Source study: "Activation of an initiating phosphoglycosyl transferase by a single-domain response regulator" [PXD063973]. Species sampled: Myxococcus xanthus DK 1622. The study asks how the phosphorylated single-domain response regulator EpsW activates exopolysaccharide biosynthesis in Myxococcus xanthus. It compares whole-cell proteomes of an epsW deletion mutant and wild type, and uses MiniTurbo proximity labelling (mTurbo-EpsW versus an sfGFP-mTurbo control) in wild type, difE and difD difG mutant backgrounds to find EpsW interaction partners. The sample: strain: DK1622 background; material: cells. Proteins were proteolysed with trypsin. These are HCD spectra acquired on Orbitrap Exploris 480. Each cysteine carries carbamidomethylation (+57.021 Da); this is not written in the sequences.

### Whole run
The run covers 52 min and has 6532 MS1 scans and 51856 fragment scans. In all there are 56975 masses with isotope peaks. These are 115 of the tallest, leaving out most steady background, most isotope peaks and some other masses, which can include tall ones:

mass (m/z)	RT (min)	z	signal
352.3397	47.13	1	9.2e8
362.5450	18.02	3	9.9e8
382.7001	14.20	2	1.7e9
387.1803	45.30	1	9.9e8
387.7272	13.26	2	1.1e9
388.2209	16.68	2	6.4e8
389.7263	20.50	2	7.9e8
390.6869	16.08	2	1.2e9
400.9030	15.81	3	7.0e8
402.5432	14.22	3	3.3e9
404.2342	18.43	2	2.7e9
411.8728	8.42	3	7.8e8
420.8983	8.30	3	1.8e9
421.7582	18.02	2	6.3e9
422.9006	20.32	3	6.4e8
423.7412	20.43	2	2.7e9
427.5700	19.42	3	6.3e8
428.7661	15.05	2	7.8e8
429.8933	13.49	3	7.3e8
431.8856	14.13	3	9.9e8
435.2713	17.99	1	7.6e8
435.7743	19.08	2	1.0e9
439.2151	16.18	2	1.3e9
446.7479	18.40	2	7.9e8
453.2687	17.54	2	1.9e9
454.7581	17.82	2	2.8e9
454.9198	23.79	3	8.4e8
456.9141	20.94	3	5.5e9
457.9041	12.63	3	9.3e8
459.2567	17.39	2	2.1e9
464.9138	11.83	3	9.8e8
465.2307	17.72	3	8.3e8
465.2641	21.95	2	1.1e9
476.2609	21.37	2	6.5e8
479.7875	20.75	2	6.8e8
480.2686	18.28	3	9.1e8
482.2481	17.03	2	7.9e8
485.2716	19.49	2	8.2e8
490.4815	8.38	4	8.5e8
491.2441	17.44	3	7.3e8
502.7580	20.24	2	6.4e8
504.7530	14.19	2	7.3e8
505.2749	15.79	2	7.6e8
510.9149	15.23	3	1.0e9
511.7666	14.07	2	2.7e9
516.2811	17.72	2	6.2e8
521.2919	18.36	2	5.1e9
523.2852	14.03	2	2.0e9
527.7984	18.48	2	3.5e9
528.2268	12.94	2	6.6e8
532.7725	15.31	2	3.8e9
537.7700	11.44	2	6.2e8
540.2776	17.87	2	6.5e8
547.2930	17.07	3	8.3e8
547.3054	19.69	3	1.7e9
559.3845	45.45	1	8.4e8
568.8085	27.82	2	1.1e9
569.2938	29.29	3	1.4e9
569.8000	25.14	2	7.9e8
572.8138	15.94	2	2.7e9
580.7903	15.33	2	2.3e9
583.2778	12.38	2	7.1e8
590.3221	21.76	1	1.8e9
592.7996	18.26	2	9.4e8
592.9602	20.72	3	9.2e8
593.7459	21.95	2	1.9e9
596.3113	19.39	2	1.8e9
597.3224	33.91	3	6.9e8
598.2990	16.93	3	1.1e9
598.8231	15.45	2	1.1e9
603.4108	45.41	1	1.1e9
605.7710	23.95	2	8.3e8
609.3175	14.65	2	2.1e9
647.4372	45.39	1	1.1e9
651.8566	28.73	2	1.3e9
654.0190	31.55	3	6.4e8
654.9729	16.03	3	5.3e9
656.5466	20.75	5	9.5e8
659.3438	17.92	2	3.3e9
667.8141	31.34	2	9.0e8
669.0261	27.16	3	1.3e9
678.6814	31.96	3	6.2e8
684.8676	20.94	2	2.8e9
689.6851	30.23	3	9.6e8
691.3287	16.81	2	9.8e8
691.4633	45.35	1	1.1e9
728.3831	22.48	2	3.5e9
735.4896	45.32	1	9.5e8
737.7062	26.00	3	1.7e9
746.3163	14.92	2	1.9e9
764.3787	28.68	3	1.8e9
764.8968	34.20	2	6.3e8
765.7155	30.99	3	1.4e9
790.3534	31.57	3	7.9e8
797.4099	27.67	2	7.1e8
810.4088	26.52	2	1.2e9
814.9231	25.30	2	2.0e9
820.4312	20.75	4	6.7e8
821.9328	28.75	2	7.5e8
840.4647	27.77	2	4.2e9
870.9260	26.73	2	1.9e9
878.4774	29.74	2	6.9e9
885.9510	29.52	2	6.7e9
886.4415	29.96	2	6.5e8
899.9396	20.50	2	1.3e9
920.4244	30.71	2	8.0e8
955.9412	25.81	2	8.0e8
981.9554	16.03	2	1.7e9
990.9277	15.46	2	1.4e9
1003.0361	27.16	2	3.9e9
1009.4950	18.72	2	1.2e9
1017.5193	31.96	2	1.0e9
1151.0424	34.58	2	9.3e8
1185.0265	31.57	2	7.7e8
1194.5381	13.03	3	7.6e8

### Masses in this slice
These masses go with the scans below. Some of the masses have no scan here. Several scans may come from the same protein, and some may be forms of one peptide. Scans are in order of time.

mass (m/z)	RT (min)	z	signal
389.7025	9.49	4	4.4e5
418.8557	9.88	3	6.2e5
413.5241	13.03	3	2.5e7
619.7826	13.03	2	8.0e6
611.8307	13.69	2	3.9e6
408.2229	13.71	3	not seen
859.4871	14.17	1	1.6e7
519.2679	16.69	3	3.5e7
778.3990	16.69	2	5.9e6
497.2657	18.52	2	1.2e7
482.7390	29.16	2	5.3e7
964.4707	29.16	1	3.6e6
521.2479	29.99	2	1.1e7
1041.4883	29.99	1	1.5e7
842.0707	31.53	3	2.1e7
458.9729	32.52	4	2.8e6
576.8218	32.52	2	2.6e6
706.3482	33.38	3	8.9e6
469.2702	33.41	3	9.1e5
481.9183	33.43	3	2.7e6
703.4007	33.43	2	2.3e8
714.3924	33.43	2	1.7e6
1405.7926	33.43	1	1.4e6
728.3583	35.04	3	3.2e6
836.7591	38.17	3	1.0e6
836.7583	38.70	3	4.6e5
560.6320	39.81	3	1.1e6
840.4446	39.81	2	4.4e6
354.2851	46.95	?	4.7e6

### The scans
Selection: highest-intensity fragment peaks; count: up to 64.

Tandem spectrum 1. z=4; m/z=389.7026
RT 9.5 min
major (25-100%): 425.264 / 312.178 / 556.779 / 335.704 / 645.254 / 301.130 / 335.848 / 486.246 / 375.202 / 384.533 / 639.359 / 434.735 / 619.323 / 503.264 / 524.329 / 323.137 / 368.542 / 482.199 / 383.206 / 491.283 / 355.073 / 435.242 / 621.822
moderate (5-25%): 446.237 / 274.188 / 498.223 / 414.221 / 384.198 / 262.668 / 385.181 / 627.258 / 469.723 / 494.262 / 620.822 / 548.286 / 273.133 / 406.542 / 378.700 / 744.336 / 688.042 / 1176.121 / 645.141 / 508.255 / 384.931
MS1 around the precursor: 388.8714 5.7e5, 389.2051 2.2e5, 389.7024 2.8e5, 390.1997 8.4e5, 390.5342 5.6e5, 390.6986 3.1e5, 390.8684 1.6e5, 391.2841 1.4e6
Peak annotations:
548.286  y(4)
619.323  y(5) +A
378.700  y(6)²⁺ +H
508.255  y(9)²⁺ +TSA
556.779  y(10)²⁺ +P
620.822  y(11)²⁺ +K
486.246  y(13)³⁺ +SE
Top candidate: VSEKPTSAHAMIER, almost certain
Source protein: exoribonuclease II (MXAN_0024, Q1DGB6)

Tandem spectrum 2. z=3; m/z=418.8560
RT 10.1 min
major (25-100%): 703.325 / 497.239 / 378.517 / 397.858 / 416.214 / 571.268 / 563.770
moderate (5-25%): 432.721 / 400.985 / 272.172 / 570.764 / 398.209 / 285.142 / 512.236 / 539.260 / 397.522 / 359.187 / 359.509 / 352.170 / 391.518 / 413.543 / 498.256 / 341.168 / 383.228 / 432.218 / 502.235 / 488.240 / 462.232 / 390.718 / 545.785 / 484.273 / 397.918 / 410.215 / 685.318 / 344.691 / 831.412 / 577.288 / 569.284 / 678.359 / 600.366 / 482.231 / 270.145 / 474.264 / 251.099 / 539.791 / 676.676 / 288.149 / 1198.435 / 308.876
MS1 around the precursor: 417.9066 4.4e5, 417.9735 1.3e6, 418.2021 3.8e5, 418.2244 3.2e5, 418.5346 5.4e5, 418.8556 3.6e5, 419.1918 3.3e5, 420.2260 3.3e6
Peak annotations:
359.187  y(6)²⁺
432.721  y(7)²⁺ +F
497.239  y(8)²⁺ +E
570.764  y(9)²⁺ +M[Oxidation]
488.240  y(8)-H2O²⁺
397.522  prec-CH4SO³⁺
571.268  y(9)²⁺ M+1
Top candidate: GGM[Oxidation]EFARDEAR, highly likely
Source protein: exoribonuclease II (MXAN_0024, Q1DGB6)

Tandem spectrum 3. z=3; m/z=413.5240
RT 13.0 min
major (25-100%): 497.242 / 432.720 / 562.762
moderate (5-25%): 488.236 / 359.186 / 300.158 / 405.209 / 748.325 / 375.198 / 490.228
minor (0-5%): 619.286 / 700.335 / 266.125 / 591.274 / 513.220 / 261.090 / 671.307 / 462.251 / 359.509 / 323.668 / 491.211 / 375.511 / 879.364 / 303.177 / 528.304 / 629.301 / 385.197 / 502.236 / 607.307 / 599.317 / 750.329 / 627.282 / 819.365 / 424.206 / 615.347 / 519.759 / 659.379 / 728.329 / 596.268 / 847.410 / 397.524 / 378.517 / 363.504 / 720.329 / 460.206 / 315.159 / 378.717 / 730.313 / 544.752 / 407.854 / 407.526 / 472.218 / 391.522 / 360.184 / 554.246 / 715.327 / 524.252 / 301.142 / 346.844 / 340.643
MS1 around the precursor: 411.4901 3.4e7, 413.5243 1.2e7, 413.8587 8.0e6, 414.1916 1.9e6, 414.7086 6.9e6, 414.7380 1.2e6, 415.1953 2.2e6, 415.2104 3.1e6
Compared with scan 2, the neutral mass is about 16.00 Da lighter. Shared peaks include scan 2's y(6)²⁺, y(7)²⁺ and y(8)²⁺. Shifted by that mass, divided by the ion's charge: that scan's y(9)²⁺ to 562.762.
Peak annotations:
375.198  y(3) +EAR
490.228  y(4) +D
323.668  y(5)²⁺ +R
359.186  y(6)²⁺ +A
432.720  y(7)²⁺ +F
497.242  y(8)²⁺ +E
562.762  y(9)²⁺ +M
375.511  y(9)³⁺
591.274  y(10)²⁺ +G
472.218  y(4)-H2O
629.301  y(5)-NH3
700.335  y(6)-NH3
847.410  y(7)-NH3
424.206  y(7)-NH3²⁺
488.236  y(8)-H2O²⁺
554.246  y(9)-NH3²⁺
407.526  prec-H2O³⁺
407.854  prec-NH3³⁺
261.090  internal ME
Top candidate: GGMEFARDEAR, almost certain
Source protein: exoribonuclease II (MXAN_0024, Q1DGB6)

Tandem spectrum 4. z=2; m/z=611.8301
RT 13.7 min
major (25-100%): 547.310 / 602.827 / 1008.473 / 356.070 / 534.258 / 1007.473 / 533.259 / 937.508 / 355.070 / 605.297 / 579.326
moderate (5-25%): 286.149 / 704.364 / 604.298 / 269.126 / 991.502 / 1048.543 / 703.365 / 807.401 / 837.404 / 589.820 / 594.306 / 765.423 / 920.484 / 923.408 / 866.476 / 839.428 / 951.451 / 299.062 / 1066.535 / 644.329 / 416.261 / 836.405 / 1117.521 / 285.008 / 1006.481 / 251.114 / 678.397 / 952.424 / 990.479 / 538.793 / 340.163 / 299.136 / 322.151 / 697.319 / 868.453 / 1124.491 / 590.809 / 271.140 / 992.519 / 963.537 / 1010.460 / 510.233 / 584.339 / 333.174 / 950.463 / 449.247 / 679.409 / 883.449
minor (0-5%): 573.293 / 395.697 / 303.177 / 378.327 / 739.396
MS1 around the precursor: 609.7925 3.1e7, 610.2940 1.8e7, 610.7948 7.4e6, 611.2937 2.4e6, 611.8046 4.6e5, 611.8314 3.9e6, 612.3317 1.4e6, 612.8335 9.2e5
Peak annotations:
303.177  y(3) +AGR
416.261  y(4) +L
579.326  y(5) +Y
678.397  y(6) +V
765.423  y(7) +S
866.476  y(8) +T
937.508  y(9) +A
547.310  y(10)²⁺ +R
286.149  b(2) +ER
644.329  b(6)
807.401  b(7) +Y
920.484  b(8) +L
991.502  b(9) +A
1048.543  b(10) +G
538.793  y(10)-NH3²⁺
269.126  b(2)-NH3
340.163  b(3)-NH3
395.697  b(7)-NH3²⁺
602.827  prec-H2O²⁺
Top candidate: ERATSVYLAGR, almost certain
Source protein: exoribonuclease II (MXAN_0024, Q1DGB6)

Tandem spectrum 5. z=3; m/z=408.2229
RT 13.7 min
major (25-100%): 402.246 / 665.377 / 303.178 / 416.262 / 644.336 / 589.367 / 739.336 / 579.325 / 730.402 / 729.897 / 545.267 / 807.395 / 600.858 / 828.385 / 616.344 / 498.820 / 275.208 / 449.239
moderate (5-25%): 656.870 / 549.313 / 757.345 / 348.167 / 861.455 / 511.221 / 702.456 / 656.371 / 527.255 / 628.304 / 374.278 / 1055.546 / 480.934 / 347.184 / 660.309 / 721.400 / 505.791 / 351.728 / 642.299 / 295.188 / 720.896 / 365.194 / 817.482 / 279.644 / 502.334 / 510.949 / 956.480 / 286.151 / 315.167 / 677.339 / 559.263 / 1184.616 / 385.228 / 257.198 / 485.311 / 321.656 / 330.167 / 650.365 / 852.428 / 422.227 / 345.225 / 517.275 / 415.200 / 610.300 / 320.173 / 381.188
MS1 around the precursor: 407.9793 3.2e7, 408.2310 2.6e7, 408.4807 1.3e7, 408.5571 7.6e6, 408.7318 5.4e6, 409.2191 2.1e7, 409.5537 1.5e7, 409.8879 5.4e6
Same neutral mass as scan 4, at another charge and at about the same time. Recurring here: that scan's b(2), b(6), b(7), y(3), y(4) and y(5).
Peak annotations:
303.178  y(3) +AGR
416.262  y(4) +L
579.325  y(5) +Y
286.151  b(2) +ER
545.267  b(5) +ATS
644.336  b(6) +V
807.395  b(7) +Y
527.255  b(5)-H2O
517.275  a(5)
616.344  a(6)
Top candidate: ERATSVYLAGR, almost certain
Source protein: exoribonuclease II (MXAN_0024, Q1DGB6)
Looks chimeric with: QVHPNTFGVAR (3+, m/z 409.22): y(3) 345.225, b(3) 365.194, y(4) 402.246, y(5) 549.313, y(6) 650.365, b(6) 677.339, y(8) 861.455

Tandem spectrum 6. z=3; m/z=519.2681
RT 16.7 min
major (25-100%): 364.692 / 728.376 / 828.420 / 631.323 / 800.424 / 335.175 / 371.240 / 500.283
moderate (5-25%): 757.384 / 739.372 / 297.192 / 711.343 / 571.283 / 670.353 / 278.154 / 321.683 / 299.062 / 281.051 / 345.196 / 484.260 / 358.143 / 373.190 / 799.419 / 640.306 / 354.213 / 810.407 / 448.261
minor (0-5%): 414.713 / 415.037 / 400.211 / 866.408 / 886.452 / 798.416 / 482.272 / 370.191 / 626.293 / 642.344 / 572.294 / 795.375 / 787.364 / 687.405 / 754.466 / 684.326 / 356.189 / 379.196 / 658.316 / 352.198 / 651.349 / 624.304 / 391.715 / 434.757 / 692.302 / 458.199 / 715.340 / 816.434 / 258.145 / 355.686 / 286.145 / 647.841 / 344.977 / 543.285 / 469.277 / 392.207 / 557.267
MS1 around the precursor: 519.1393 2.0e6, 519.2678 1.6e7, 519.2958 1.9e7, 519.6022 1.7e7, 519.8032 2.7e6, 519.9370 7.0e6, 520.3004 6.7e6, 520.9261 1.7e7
Peak annotations:
371.240  y(3) +PVR
500.283  y(4) +E
631.323  y(5) +M
728.376  y(6) +P
364.692  y(6)²⁺
799.419  y(7) +A
400.211  y(7)²⁺
886.452  y(8) +S
571.283  b(5)
286.145  b(5)²⁺
670.353  b(6) +V
757.384  b(7) +S
379.196  b(7)²⁺
828.420  b(8) +A
414.713  b(8)²⁺
354.213  y(3)-NH3
482.272  y(4)-H2O
711.343  y(6)-NH3
355.686  y(6)-H2O²⁺
484.260  y(9)-H2O²⁺
739.372  b(7)-H2O
370.191  b(7)-H2O²⁺
810.407  b(8)-H2O
543.285  a(5)
800.424  a(8)
258.145  internal VSA
358.143  internal PME
458.199  internal DRGE
Top candidate: LDRGEVSAPMEPVR, almost certain
Source protein: exoribonuclease II (MXAN_0024, Q1DGB6)

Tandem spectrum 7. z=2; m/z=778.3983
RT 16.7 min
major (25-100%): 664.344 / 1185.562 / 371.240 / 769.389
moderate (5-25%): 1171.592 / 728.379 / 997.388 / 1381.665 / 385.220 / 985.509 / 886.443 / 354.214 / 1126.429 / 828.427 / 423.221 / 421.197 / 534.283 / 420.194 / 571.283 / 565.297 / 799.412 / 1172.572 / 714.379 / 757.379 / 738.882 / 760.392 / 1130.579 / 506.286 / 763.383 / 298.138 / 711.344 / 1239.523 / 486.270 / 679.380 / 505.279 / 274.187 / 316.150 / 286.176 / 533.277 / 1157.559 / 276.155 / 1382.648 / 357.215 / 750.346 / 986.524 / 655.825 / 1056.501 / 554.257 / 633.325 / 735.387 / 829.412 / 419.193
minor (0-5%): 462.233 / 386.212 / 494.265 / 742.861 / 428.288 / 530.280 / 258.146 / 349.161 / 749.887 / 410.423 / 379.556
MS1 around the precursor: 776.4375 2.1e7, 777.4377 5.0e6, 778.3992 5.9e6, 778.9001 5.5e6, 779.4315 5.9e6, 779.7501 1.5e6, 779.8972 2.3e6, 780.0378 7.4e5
Same neutral mass as scan 6, at another charge and at about the same time. The peaks in common include scan 6's b(5), b(7), b(8), y(3), y(6), y(7) and y(8).
Peak annotations:
274.187  y(2) +VR
371.240  y(3) +P
728.379  y(6) +PME
799.412  y(7) +A
886.443  y(8) +S
985.509  y(9) +V
1171.592  y(11) +GE
664.344  y(12)²⁺ +R
385.220  b(3) +LDR
571.283  b(5) +GE
757.379  b(7) +VS
828.427  b(8) +A
1056.501  b(10) +PM
1185.562  b(11) +E
1381.665  b(13) +PV
354.214  y(3)-NH3
711.344  y(6)-NH3
655.825  y(12)-NH3²⁺
554.257  b(5)-NH3
1157.559  a(11)
769.389  prec-H2O²⁺
258.146  internal VSA
298.138  internal EVS-H2O
316.150  internal EVS
Top candidate: LDRGEVSAPMEPVR, almost certain
Source protein: exoribonuclease II (MXAN_0024, Q1DGB6)

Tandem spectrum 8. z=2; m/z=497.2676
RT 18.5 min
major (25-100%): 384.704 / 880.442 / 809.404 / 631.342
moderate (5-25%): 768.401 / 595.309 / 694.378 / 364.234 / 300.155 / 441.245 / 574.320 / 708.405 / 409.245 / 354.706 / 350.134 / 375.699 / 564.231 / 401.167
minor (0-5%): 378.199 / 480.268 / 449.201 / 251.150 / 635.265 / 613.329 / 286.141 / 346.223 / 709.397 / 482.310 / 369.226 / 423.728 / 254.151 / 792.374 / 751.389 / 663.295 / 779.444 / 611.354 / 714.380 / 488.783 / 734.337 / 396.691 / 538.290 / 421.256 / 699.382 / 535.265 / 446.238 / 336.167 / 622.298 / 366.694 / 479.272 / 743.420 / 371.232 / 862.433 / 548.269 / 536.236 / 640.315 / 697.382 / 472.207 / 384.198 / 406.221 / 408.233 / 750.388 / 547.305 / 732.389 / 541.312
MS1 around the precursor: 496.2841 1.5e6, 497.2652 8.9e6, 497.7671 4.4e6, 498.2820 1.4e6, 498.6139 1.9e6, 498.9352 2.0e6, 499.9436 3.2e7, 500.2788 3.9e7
Peak annotations:
409.245  y(3) +YVK
538.290  y(4) +E
595.309  y(5) +G
694.378  y(6) +V
809.404  y(7) +D
880.442  y(8) +A
300.155  b(3) +IAD
792.374  y(7)-NH3
396.691  y(7)-NH3²⁺
862.433  y(8)-H2O
286.141  internal ADV
350.134  internal GEY
401.167  internal DVGE
449.201  internal VGEY
Top candidate: IADVGEYVK, almost certain
Source protein: exoribonuclease II (MXAN_0024, Q1DGB6)

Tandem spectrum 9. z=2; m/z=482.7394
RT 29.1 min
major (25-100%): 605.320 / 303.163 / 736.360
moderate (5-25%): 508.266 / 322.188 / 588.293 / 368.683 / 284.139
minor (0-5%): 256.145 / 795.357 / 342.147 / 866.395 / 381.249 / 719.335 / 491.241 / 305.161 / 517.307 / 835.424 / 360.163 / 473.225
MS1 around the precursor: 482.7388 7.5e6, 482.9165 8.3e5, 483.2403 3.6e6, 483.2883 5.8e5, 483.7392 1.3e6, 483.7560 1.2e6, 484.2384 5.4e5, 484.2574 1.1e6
Peak annotations:
322.188  y(2) +FR
508.266  y(3) +W
605.320  y(4) +P
303.163  y(4)²⁺
736.360  y(5) +M
368.683  y(5)²⁺
835.424  y(6) +V
360.163  b(3) +EVM
305.161  y(2)-NH3
491.241  y(3)-NH3
588.293  y(4)-NH3
719.335  y(5)-NH3
342.147  b(3)-H2O
256.145  internal PW-CO
284.139  internal PW
Top candidate: EVMPWFR, almost certain
Source protein: exoribonuclease II (MXAN_0024, Q1DGB6)

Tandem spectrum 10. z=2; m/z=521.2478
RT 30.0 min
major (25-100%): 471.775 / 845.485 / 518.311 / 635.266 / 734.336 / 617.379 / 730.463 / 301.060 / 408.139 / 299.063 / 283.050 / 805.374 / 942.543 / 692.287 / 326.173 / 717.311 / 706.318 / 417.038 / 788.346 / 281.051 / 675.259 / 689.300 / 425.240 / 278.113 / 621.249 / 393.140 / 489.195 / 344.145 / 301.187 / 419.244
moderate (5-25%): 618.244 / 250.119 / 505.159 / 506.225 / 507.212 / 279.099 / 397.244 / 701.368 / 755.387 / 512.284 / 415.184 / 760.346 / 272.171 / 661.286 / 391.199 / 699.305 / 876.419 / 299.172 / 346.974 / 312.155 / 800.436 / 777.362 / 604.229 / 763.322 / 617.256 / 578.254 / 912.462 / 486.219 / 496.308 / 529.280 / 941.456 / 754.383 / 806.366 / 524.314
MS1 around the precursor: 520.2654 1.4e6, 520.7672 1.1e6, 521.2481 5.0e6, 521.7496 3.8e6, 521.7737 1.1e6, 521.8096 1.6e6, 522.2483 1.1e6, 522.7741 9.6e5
Peak annotations:
391.199  b(3) +LNY
506.225  b(4) +D
635.266  b(5) +E
734.336  b(6) +V
805.374  b(7) +A
876.419  b(8) +A
489.195  b(4)-NH3
617.256  b(5)-H2O
618.244  b(5)-NH3
717.311  b(6)-NH3
788.346  b(7)-NH3
344.145  internal DEV
393.140  internal NYD
408.139  internal YDE
415.184  internal DEVA
507.212  internal YDEV
Top candidate: LNYDEVAAF, almost certain
Source protein: exoribonuclease II (MXAN_0024, Q1DGB6)

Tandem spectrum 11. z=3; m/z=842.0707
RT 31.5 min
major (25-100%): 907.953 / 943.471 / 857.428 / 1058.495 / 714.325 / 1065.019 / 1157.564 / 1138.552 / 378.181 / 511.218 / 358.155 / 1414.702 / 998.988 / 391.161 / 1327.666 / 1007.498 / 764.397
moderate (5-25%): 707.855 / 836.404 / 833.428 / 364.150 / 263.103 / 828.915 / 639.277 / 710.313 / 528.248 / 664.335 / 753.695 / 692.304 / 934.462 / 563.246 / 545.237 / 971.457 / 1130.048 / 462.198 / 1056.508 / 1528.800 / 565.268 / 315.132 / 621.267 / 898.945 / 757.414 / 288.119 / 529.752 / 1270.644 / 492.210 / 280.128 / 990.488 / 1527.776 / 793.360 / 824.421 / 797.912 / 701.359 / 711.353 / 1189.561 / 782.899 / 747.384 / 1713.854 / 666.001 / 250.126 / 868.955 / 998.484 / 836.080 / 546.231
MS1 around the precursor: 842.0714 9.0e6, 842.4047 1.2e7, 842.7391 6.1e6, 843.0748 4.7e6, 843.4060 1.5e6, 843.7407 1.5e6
Peak annotations:
358.155  y(3) +HAM
714.325  y(7)
971.457  y(9) +EK
1058.495  y(10) +S
529.752  y(10)²⁺
1157.564  y(11) +V
1270.644  y(12) +L
1327.666  y(13) +G
664.335  y(13)²⁺
1414.702  y(14) +S
707.855  y(14)²⁺
1527.776  y(15) +L
764.397  y(15)²⁺
828.915  y(16)²⁺ +E
1713.854  y(17) +G
857.428  y(17)²⁺
907.953  y(18)²⁺ +T
943.471  y(19)²⁺ +A
1007.498  y(20)²⁺ +Q
1065.019  y(21)²⁺ +D
1138.552  y(22)²⁺ +F
511.218  b(4)
639.277  b(5) +Q
710.313  b(6) +A
898.945  y(18)-H2O²⁺
934.462  y(19)-H2O²⁺
998.484  y(20)-H2O²⁺
998.988  y(20)-NH3²⁺
1056.508  y(21)-NH3²⁺
1130.048  y(22)-NH3²⁺
378.181  b(3)-H2O
621.267  b(5)-H2O
692.304  b(6)-H2O
793.360  b(7)-H2O
836.080  prec-H2O³⁺
836.404  prec-NH3³⁺
263.103  internal FD
288.119  internal TGE
315.132  internal DQA
364.150  internal TFD
391.161  internal FDQ
462.198  internal FDQA
492.210  internal TFDQ
Top candidate: FTFDQATGELSGLVSEKPTSAHAM, almost certain
Source protein: exoribonuclease II (MXAN_0024, Q1DGB6)

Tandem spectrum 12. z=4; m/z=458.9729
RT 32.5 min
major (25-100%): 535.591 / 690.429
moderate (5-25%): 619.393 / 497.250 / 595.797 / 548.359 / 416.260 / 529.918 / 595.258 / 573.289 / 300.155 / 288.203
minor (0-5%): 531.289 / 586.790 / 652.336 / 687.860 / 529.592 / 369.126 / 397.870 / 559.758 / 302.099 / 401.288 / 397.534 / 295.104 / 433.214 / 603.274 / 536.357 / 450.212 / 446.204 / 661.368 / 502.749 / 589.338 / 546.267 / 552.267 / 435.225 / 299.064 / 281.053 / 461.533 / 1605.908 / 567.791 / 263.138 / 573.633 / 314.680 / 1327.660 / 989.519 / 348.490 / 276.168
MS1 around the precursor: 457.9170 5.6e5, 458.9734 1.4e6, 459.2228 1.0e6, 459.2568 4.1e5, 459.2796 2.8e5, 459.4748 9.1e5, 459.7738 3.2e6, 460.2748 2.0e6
Peak annotations: no ion series assigned
Top candidate: unassigned

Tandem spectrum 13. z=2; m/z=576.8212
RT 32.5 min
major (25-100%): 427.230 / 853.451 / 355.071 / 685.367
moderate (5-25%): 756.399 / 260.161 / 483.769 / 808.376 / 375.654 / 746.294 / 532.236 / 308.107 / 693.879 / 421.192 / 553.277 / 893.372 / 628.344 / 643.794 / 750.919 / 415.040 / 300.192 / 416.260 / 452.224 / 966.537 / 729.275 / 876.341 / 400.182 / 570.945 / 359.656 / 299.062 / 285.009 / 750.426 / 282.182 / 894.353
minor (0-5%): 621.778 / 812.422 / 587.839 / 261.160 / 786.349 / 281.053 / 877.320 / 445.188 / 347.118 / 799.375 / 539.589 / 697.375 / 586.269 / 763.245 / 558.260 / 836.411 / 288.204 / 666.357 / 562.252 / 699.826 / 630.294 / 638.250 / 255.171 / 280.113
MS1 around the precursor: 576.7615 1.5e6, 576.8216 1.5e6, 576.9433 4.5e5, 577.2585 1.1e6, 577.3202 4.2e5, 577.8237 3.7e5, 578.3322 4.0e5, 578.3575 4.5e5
Peak annotations:
288.204  y(2) +LR
416.260  y(4) +GA
628.344  y(6) +PD
685.367  y(7) +G
756.399  y(8) +A
853.451  y(9) +P
427.230  y(9)²⁺
966.537  y(10) +L
483.769  y(10)²⁺
300.192  b(3) +SVL
282.182  b(3)-H2O
Top candidate: SVLPAGPDGALR, almost certain
Source protein: exoribonuclease II (MXAN_0024, Q1DGB6)

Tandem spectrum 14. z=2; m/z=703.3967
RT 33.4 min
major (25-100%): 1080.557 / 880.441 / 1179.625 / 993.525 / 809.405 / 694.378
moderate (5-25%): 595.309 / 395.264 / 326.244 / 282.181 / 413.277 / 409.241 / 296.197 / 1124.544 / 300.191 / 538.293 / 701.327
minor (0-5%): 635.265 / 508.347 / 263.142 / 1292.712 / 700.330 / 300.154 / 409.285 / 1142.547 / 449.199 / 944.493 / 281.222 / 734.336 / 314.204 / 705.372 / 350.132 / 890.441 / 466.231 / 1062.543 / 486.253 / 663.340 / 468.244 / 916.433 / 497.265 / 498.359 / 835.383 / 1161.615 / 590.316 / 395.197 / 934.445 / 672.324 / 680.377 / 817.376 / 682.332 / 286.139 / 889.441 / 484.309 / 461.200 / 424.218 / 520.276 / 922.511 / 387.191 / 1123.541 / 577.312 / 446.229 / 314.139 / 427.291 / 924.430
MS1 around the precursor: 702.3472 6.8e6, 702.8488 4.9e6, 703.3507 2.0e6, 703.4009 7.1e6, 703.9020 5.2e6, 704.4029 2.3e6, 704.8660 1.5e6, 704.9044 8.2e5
Compared with scan 8, this peptide measures about 412.26 Da heavier. Shared peaks include that scan's y(3), y(4), y(5), y(6), y(7) and y(8).
Peak annotations:
409.241  y(3) +YVK
538.293  y(4) +E
595.309  y(5) +G
694.378  y(6) +V
809.405  y(7) +D
880.441  y(8) +A
993.525  y(9) +I
497.265  y(9)²⁺
1080.557  y(10) +S
1179.625  y(11) +V
590.316  y(11)²⁺
1292.712  y(12) +L
326.244  b(3) +LLV
413.277  b(4) +S
520.276  y(4)-H2O
1062.543  y(10)-H2O
1161.615  y(11)-H2O
395.264  b(4)-H2O
508.347  b(5)-H2O
282.181  internal LVS-H2O
286.139  internal ADV
300.154  internal IAD
300.191  internal LVS
350.132  internal GEY
387.191  internal SIAD
Top candidate: LLVSIADVGEYVK, highly likely
Source protein: exoribonuclease II (MXAN_0024, Q1DGB6)

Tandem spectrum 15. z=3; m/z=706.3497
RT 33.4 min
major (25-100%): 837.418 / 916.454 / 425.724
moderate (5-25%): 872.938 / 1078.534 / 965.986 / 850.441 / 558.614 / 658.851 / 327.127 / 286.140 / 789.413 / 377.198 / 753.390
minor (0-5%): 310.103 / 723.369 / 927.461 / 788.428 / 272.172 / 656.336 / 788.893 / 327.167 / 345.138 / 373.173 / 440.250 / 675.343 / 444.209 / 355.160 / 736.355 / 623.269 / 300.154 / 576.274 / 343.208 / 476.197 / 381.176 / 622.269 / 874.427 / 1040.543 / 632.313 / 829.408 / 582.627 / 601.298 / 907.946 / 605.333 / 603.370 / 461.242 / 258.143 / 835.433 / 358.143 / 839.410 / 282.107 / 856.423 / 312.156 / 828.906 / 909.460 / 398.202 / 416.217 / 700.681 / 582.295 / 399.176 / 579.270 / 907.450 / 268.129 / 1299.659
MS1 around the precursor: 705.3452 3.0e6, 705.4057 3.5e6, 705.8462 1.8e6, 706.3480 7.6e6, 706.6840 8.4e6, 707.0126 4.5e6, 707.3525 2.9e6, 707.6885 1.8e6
Peak annotations:
736.355  y(5)
835.433  y(6) +V
658.851  y(10)²⁺
723.369  y(11)²⁺ +E
788.893  y(12)²⁺ +M
837.418  y(13)²⁺ +P
872.938  y(14)²⁺ +A
916.454  y(15)²⁺ +S
965.986  y(16)²⁺ +V
286.140  b(3) +GEV
373.173  b(4) +S
444.209  b(5) +A
1299.659  y(10)-NH3
828.906  y(13)-NH3²⁺
907.450  y(15)-H2O²⁺
907.946  y(15)-NH3²⁺
268.129  b(3)-H2O
355.160  b(4)-H2O
258.143  a(3)
416.217  a(5)
358.143  internal PME
829.408  y(13)-NH3²⁺ M+1
Top candidate: GEVSAPMEPVREVMPWFR, almost certain
Source protein: exoribonuclease II (MXAN_0024, Q1DGB6)

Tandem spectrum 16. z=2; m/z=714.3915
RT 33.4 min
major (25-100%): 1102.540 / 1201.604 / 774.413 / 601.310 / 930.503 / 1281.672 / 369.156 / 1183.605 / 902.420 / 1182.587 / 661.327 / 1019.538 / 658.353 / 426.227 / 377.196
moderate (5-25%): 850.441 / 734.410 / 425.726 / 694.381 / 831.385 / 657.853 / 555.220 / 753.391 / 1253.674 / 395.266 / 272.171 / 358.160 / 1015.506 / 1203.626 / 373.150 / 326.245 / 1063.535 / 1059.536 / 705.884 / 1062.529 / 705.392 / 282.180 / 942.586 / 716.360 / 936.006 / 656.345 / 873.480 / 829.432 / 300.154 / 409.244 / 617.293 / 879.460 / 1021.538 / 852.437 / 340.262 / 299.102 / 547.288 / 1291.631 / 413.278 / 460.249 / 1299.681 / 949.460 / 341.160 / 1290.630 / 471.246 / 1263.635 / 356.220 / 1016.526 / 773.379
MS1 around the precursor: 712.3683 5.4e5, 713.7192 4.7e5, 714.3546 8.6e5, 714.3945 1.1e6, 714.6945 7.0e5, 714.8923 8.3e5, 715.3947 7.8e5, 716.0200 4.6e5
Relative to scan 14, the neutral mass is about 21.99 Da heavier. The peaks in common include scan 14's b(3), b(4) and y(3). Shifted by that mass: scan 14's y(5) to 617.293, y(6) to 716.360, y(7) to 831.385, y(8) to 902.420, y(9) to 1015.506.
Peak annotations:
409.244  y(3) +YVK
617.293  y(5) +GE[Cation:Na]
716.360  y(6) +V
831.385  y(7) +D
902.420  y(8) +A
1015.506  y(9) +I
1102.540  y(10) +S
1201.604  y(11) +V
601.310  y(11)²⁺
657.853  y(12)²⁺ +L
326.245  b(3) +LLV
413.278  b(4) +S
1019.538  b(10)
1182.587  b(11) +Y
1281.672  b(12) +V
1183.605  y(11)-H2O
395.266  b(4)-H2O
1253.674  a(12)
705.392  prec-H2O²⁺
705.884  prec-NH3²⁺
300.154  internal IAD
658.353  y(12)²⁺ M+1
Top candidate: LLVSIADVGEYVK, carrying a sodium ion in place of a proton (+21.982 Da) at an undetermined site, highly likely
Source protein: exoribonuclease II (MXAN_0024, Q1DGB6)

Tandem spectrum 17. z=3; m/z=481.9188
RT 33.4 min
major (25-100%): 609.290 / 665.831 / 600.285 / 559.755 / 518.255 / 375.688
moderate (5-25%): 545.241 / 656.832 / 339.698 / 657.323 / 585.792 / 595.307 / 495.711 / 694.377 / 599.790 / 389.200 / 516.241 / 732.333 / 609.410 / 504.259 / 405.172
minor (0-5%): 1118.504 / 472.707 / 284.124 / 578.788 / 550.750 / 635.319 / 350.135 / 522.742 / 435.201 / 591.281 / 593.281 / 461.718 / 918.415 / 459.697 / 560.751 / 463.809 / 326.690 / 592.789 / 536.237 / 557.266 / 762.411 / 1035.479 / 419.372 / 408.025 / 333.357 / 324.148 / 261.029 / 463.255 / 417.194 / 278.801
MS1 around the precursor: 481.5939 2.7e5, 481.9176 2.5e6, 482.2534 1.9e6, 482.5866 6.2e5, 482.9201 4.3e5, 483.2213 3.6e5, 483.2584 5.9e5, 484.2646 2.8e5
Relative to scan 14, this peptide measures about 37.96 Da heavier. Shared peaks include that scan's y(5) and y(6). Shifted by that mass, divided by the ion's charge: that scan's y(9)²⁺ to 516.241, y(10) to 1118.504, y(11)²⁺ to 609.290.
Peak annotations:
595.307  y(5)
694.377  y(6) +V
459.697  y(8)²⁺ +AD[Cation:Ca]
516.241  y(9)²⁺ +I
1118.504  y(10) +S
559.755  y(10)²⁺
609.290  y(11)²⁺ +V
665.831  y(12)²⁺ +L
550.750  y(10)-H2O²⁺
600.285  y(11)-H2O²⁺
656.832  y(12)-H2O²⁺
657.323  y(12)-NH3²⁺
350.135  internal GEY
Top candidate: LLVSIADVGEYVK with a calcium ion in place of two protons (+37.947 Da); the site is not settled, highly likely
Source protein: exoribonuclease II (MXAN_0024, Q1DGB6)

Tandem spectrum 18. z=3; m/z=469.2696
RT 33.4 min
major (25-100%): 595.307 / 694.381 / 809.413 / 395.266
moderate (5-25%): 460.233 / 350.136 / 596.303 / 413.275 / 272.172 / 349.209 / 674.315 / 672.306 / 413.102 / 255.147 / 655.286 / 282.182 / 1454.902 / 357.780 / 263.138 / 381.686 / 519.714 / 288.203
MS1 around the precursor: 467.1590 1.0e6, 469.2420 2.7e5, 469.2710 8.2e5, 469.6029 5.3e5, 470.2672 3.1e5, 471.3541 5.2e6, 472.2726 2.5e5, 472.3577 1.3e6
Same neutral mass as scan 14, at another charge and at about the same time. The peaks in common include scan 14's b(4), y(5), y(6) and y(7).
Peak annotations:
595.307  y(5)
694.381  y(6) +V
809.413  y(7) +D
413.275  b(4)
395.266  b(4)-H2O
263.138  internal YV
350.136  internal GEY
Top candidate: LLVSIADVGEYVK, highly likely
Source protein: exoribonuclease II (MXAN_0024, Q1DGB6)

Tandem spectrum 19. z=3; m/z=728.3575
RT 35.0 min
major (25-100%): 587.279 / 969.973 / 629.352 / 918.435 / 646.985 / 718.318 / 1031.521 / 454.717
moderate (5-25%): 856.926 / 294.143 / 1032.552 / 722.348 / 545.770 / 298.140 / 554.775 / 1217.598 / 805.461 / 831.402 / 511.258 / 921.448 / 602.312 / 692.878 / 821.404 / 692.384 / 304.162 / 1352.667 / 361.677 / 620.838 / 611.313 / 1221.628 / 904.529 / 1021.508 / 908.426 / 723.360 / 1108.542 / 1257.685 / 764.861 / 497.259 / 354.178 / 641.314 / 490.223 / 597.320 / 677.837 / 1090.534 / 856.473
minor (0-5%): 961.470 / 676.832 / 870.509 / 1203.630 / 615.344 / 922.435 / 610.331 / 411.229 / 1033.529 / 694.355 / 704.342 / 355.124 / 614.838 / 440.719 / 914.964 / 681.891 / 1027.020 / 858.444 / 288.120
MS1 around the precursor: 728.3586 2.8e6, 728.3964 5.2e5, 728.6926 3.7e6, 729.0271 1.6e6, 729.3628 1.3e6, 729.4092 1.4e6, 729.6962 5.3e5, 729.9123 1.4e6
Peak annotations:
304.162  y(2) +ER
490.223  y(4) +GE
587.279  y(5) +P
294.143  y(5)²⁺
718.318  y(6) +M
831.402  y(7) +L
918.435  y(8) +S
1031.521  y(9) +L
1217.598  y(10) +W
677.837  y(11)²⁺ +H
764.861  y(13)²⁺ +SS
821.404  y(14)²⁺ +L
856.926  y(15)²⁺ +A
921.448  y(16)²⁺ +E
969.973  y(17)²⁺ +P
646.985  y(17)³⁺
1352.667  b(12)
676.832  b(12)²⁺
722.348  prec-H2O³⁺
298.140  internal PEA
Top candidate: MLPEALSSHWLSLMPGEER, almost certain
Source protein: exoribonuclease II (MXAN_0024, Q1DGB6)

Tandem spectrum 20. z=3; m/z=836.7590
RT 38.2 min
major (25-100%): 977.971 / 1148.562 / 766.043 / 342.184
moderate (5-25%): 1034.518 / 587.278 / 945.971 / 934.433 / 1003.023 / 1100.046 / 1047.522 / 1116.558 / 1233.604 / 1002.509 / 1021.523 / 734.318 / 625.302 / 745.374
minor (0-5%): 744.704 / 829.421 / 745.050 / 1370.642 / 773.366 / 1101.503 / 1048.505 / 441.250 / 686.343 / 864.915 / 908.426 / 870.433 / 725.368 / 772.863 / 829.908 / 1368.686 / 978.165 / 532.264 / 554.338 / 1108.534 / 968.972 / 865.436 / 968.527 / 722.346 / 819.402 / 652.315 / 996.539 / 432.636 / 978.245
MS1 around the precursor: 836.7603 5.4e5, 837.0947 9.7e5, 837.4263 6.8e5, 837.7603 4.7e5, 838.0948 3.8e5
Peak annotations:
587.278  y(5)
734.318  y(6) +M[Oxidation]
934.433  y(8) +SL
1047.522  y(9) +L
1233.604  y(10) +W
1370.642  y(11) +H
772.863  y(13)²⁺ +SS
864.915  y(15)²⁺ +AL
977.971  y(17)²⁺ +PE
1034.518  y(18)²⁺ +L
1100.046  y(19)²⁺ +M
1148.562  y(20)²⁺ +P
766.043  y(20)³⁺
441.250  b(4)
554.338  b(5) +L
870.433  y(8)-CH4SO
945.971  y(17)-CH4SO²⁺
968.972  y(17)-H2O²⁺
1002.509  y(18)-CH4SO²⁺
1116.558  y(20)-CH4SO²⁺
342.184  internal LPM
773.366  y(13)²⁺ M+1
Top candidate: VLPMLPEALSSHWLSLM[Oxidation]PGEER, almost certain
Source protein: exoribonuclease II (MXAN_0024, Q1DGB6)

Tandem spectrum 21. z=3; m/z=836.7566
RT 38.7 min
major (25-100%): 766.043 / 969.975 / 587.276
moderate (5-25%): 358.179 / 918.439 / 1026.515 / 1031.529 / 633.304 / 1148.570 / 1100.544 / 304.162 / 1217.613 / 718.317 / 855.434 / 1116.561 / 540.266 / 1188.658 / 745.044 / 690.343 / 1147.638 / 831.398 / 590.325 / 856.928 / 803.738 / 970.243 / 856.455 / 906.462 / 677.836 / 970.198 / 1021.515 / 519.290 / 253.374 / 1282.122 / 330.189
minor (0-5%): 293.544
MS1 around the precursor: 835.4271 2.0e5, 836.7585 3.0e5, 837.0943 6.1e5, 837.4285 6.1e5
The same precursor as scan 20. A modification may sit on another residue here, which would move the fragments between the two sites. Recurring here: that scan's y(5), y(20)²⁺ and y(20)³⁺.
Peak annotations:
304.162  y(2) +ER
587.276  y(5) +PGE
718.317  y(6) +M
831.398  y(7) +L
918.439  y(8) +S
1031.529  y(9) +L
1217.613  y(10) +W
677.836  y(11)²⁺ +H
856.928  y(15)²⁺
969.975  y(17)²⁺ +PE
1026.515  y(18)²⁺ +L
1148.570  y(20)²⁺ +PM[Oxidation]
766.043  y(20)³⁺
803.738  y(21)³⁺ +L
1116.561  y(20)-CH4SO²⁺
358.179  internal LPM[Oxidation]
Top candidate: VLPM[Oxidation]LPEALSSHWLSLMPGEER, almost certain
Source protein: exoribonuclease II (MXAN_0024, Q1DGB6)

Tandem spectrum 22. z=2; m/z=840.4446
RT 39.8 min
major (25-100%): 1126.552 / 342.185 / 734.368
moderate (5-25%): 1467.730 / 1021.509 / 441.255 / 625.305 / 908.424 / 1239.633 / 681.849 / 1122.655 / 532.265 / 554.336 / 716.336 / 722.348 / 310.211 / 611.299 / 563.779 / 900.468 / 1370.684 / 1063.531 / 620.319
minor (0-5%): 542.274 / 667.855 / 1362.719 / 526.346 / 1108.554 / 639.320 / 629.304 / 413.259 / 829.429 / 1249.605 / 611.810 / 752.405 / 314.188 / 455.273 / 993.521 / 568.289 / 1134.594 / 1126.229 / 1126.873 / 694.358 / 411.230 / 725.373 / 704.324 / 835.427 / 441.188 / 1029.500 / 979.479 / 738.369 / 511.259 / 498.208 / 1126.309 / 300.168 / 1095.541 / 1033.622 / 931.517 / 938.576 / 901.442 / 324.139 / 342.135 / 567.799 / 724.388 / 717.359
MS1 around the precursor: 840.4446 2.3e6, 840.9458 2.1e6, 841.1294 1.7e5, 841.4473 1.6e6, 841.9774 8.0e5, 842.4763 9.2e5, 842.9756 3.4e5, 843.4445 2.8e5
Relative to scan 20, this peptide measures about 828.38 Da lighter. Shared peaks include that scan's b(4) and b(5). Moved by the same mass, divided by the ion's charge: that scan's y(11) to 542.274 (y(4) here), y(17)²⁺ to 563.779 (y(10)²⁺ here), y(18)²⁺ to 620.319 (y(11)²⁺ here), y(20)²⁺ to 734.368 (y(13)²⁺ here).
Peak annotations:
542.274  y(4)
629.304  y(5) +S
716.336  y(6) +S
829.429  y(7) +L
900.468  y(8) +A
1029.500  y(9) +E
1126.552  y(10) +P
563.779  y(10)²⁺
1239.633  y(11) +L
620.319  y(11)²⁺
1370.684  y(12) +M
1467.730  y(13) +P
734.368  y(13)²⁺
310.211  b(3) +VLP
441.255  b(4) +M
554.336  b(5) +L
611.299  y(5)-H2O
1108.554  y(10)-H2O
725.373  y(13)-H2O²⁺
413.259  a(4)
300.168  internal WL
342.185  internal LPM
498.208  internal SSHW
639.320  internal PMLPEA
Top candidate: VLPMLPEALSSHWLS, almost certain
Source protein: exoribonuclease II (MXAN_0024, Q1DGB6)

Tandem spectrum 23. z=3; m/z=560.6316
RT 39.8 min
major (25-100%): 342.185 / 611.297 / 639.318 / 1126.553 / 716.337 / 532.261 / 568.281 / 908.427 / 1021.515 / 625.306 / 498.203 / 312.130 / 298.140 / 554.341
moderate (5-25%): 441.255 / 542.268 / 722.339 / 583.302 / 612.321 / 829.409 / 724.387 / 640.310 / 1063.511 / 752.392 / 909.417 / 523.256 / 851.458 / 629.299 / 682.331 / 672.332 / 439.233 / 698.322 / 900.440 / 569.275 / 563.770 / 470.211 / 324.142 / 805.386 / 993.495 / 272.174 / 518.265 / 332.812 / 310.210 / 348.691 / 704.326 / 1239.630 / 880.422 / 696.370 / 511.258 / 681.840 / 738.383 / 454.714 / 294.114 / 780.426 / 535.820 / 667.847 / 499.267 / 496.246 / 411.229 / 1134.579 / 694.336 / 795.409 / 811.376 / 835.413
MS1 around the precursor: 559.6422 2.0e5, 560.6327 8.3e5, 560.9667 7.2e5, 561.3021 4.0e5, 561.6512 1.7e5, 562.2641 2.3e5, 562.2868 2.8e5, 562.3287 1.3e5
The same neutral mass as scan 22, at another charge and at about the same time. Recurring here: scan 22's b(4), b(5), y(4), y(5), y(6), y(10), y(10)²⁺ and y(11).
Peak annotations:
542.268  y(4)
629.299  y(5) +S
716.337  y(6) +S
829.409  y(7) +L
900.440  y(8) +A
1126.553  y(10) +PE
563.770  y(10)²⁺
1239.630  y(11) +L
310.210  b(3) +VLP
441.255  b(4) +M
554.341  b(5) +L
780.426  b(7) +PE
851.458  b(8) +A
611.297  y(5)-H2O
698.322  y(6)-H2O
298.140  internal PEA
312.130  internal SSH
342.185  internal LPM
439.233  internal PMLP
498.203  internal SSHW
Top candidate: VLPMLPEALSSHWLS, almost certain
Source protein: exoribonuclease II (MXAN_0024, Q1DGB6)

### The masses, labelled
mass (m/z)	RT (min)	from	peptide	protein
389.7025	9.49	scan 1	VSEKPTSAHAMIER	exoribonuclease II (Q1DGB6)
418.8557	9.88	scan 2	GGM[Oxidation]EFARDEAR	exoribonuclease II (Q1DGB6)
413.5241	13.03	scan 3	GGMEFARDEAR	exoribonuclease II (Q1DGB6)
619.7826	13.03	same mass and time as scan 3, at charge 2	GGMEFARDEAR	exoribonuclease II (Q1DGB6)
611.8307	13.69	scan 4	ERATSVYLAGR	exoribonuclease II (Q1DGB6)
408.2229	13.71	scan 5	ERATSVYLAGR	exoribonuclease II (Q1DGB6)
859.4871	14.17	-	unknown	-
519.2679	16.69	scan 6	LDRGEVSAPMEPVR	exoribonuclease II (Q1DGB6)
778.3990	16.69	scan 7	LDRGEVSAPMEPVR	exoribonuclease II (Q1DGB6)
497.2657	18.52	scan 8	IADVGEYVK	exoribonuclease II (Q1DGB6)
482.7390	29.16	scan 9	EVMPWFR	exoribonuclease II (Q1DGB6)
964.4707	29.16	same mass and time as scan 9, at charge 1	EVMPWFR	exoribonuclease II (Q1DGB6)
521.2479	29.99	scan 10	LNYDEVAAF	exoribonuclease II (Q1DGB6)
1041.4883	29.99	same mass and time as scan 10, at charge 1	LNYDEVAAF	exoribonuclease II (Q1DGB6)
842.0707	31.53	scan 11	FTFDQATGELSGLVSEKPTSAHAM	exoribonuclease II (Q1DGB6)
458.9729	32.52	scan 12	unknown	-
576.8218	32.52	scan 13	SVLPAGPDGALR	exoribonuclease II (Q1DGB6)
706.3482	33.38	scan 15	GEVSAPMEPVREVMPWFR	exoribonuclease II (Q1DGB6)
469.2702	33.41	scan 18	LLVSIADVGEYVK	exoribonuclease II (Q1DGB6)
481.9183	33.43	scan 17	LLVSIADVGEYVK + a calcium ion in place of two protons (+37.947 Da) (site open)	exoribonuclease II (Q1DGB6)
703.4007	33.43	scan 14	LLVSIADVGEYVK	exoribonuclease II (Q1DGB6)
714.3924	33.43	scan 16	LLVSIADVGEYVK with a sodium ion in place of a proton (+21.982 Da); the site is not settled	exoribonuclease II (Q1DGB6)
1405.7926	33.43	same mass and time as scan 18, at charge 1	LLVSIADVGEYVK	exoribonuclease II (Q1DGB6)
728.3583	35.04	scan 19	MLPEALSSHWLSLMPGEER	exoribonuclease II (Q1DGB6)
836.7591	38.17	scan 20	VLPMLPEALSSHWLSLM[Oxidation]PGEER	exoribonuclease II (Q1DGB6)
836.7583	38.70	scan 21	VLPM[Oxidation]LPEALSSHWLSLMPGEER	exoribonuclease II (Q1DGB6)
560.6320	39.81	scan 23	VLPMLPEALSSHWLS	exoribonuclease II (Q1DGB6)
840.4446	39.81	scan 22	VLPMLPEALSSHWLS	exoribonuclease II (Q1DGB6)
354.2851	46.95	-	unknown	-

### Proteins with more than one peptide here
- Scans 1, 2, 3, 4, 5, 6, 7, 8, 9, 10, 11, 13, 14, 15, 16, 17, 18, 19, 20, 21, 22 and 23: 14 peptides of exoribonuclease II (MXAN_0024, Q1DGB6). These scans cover residues 200-224, 235-267, 298-327 and 341-378 of its 631 residues.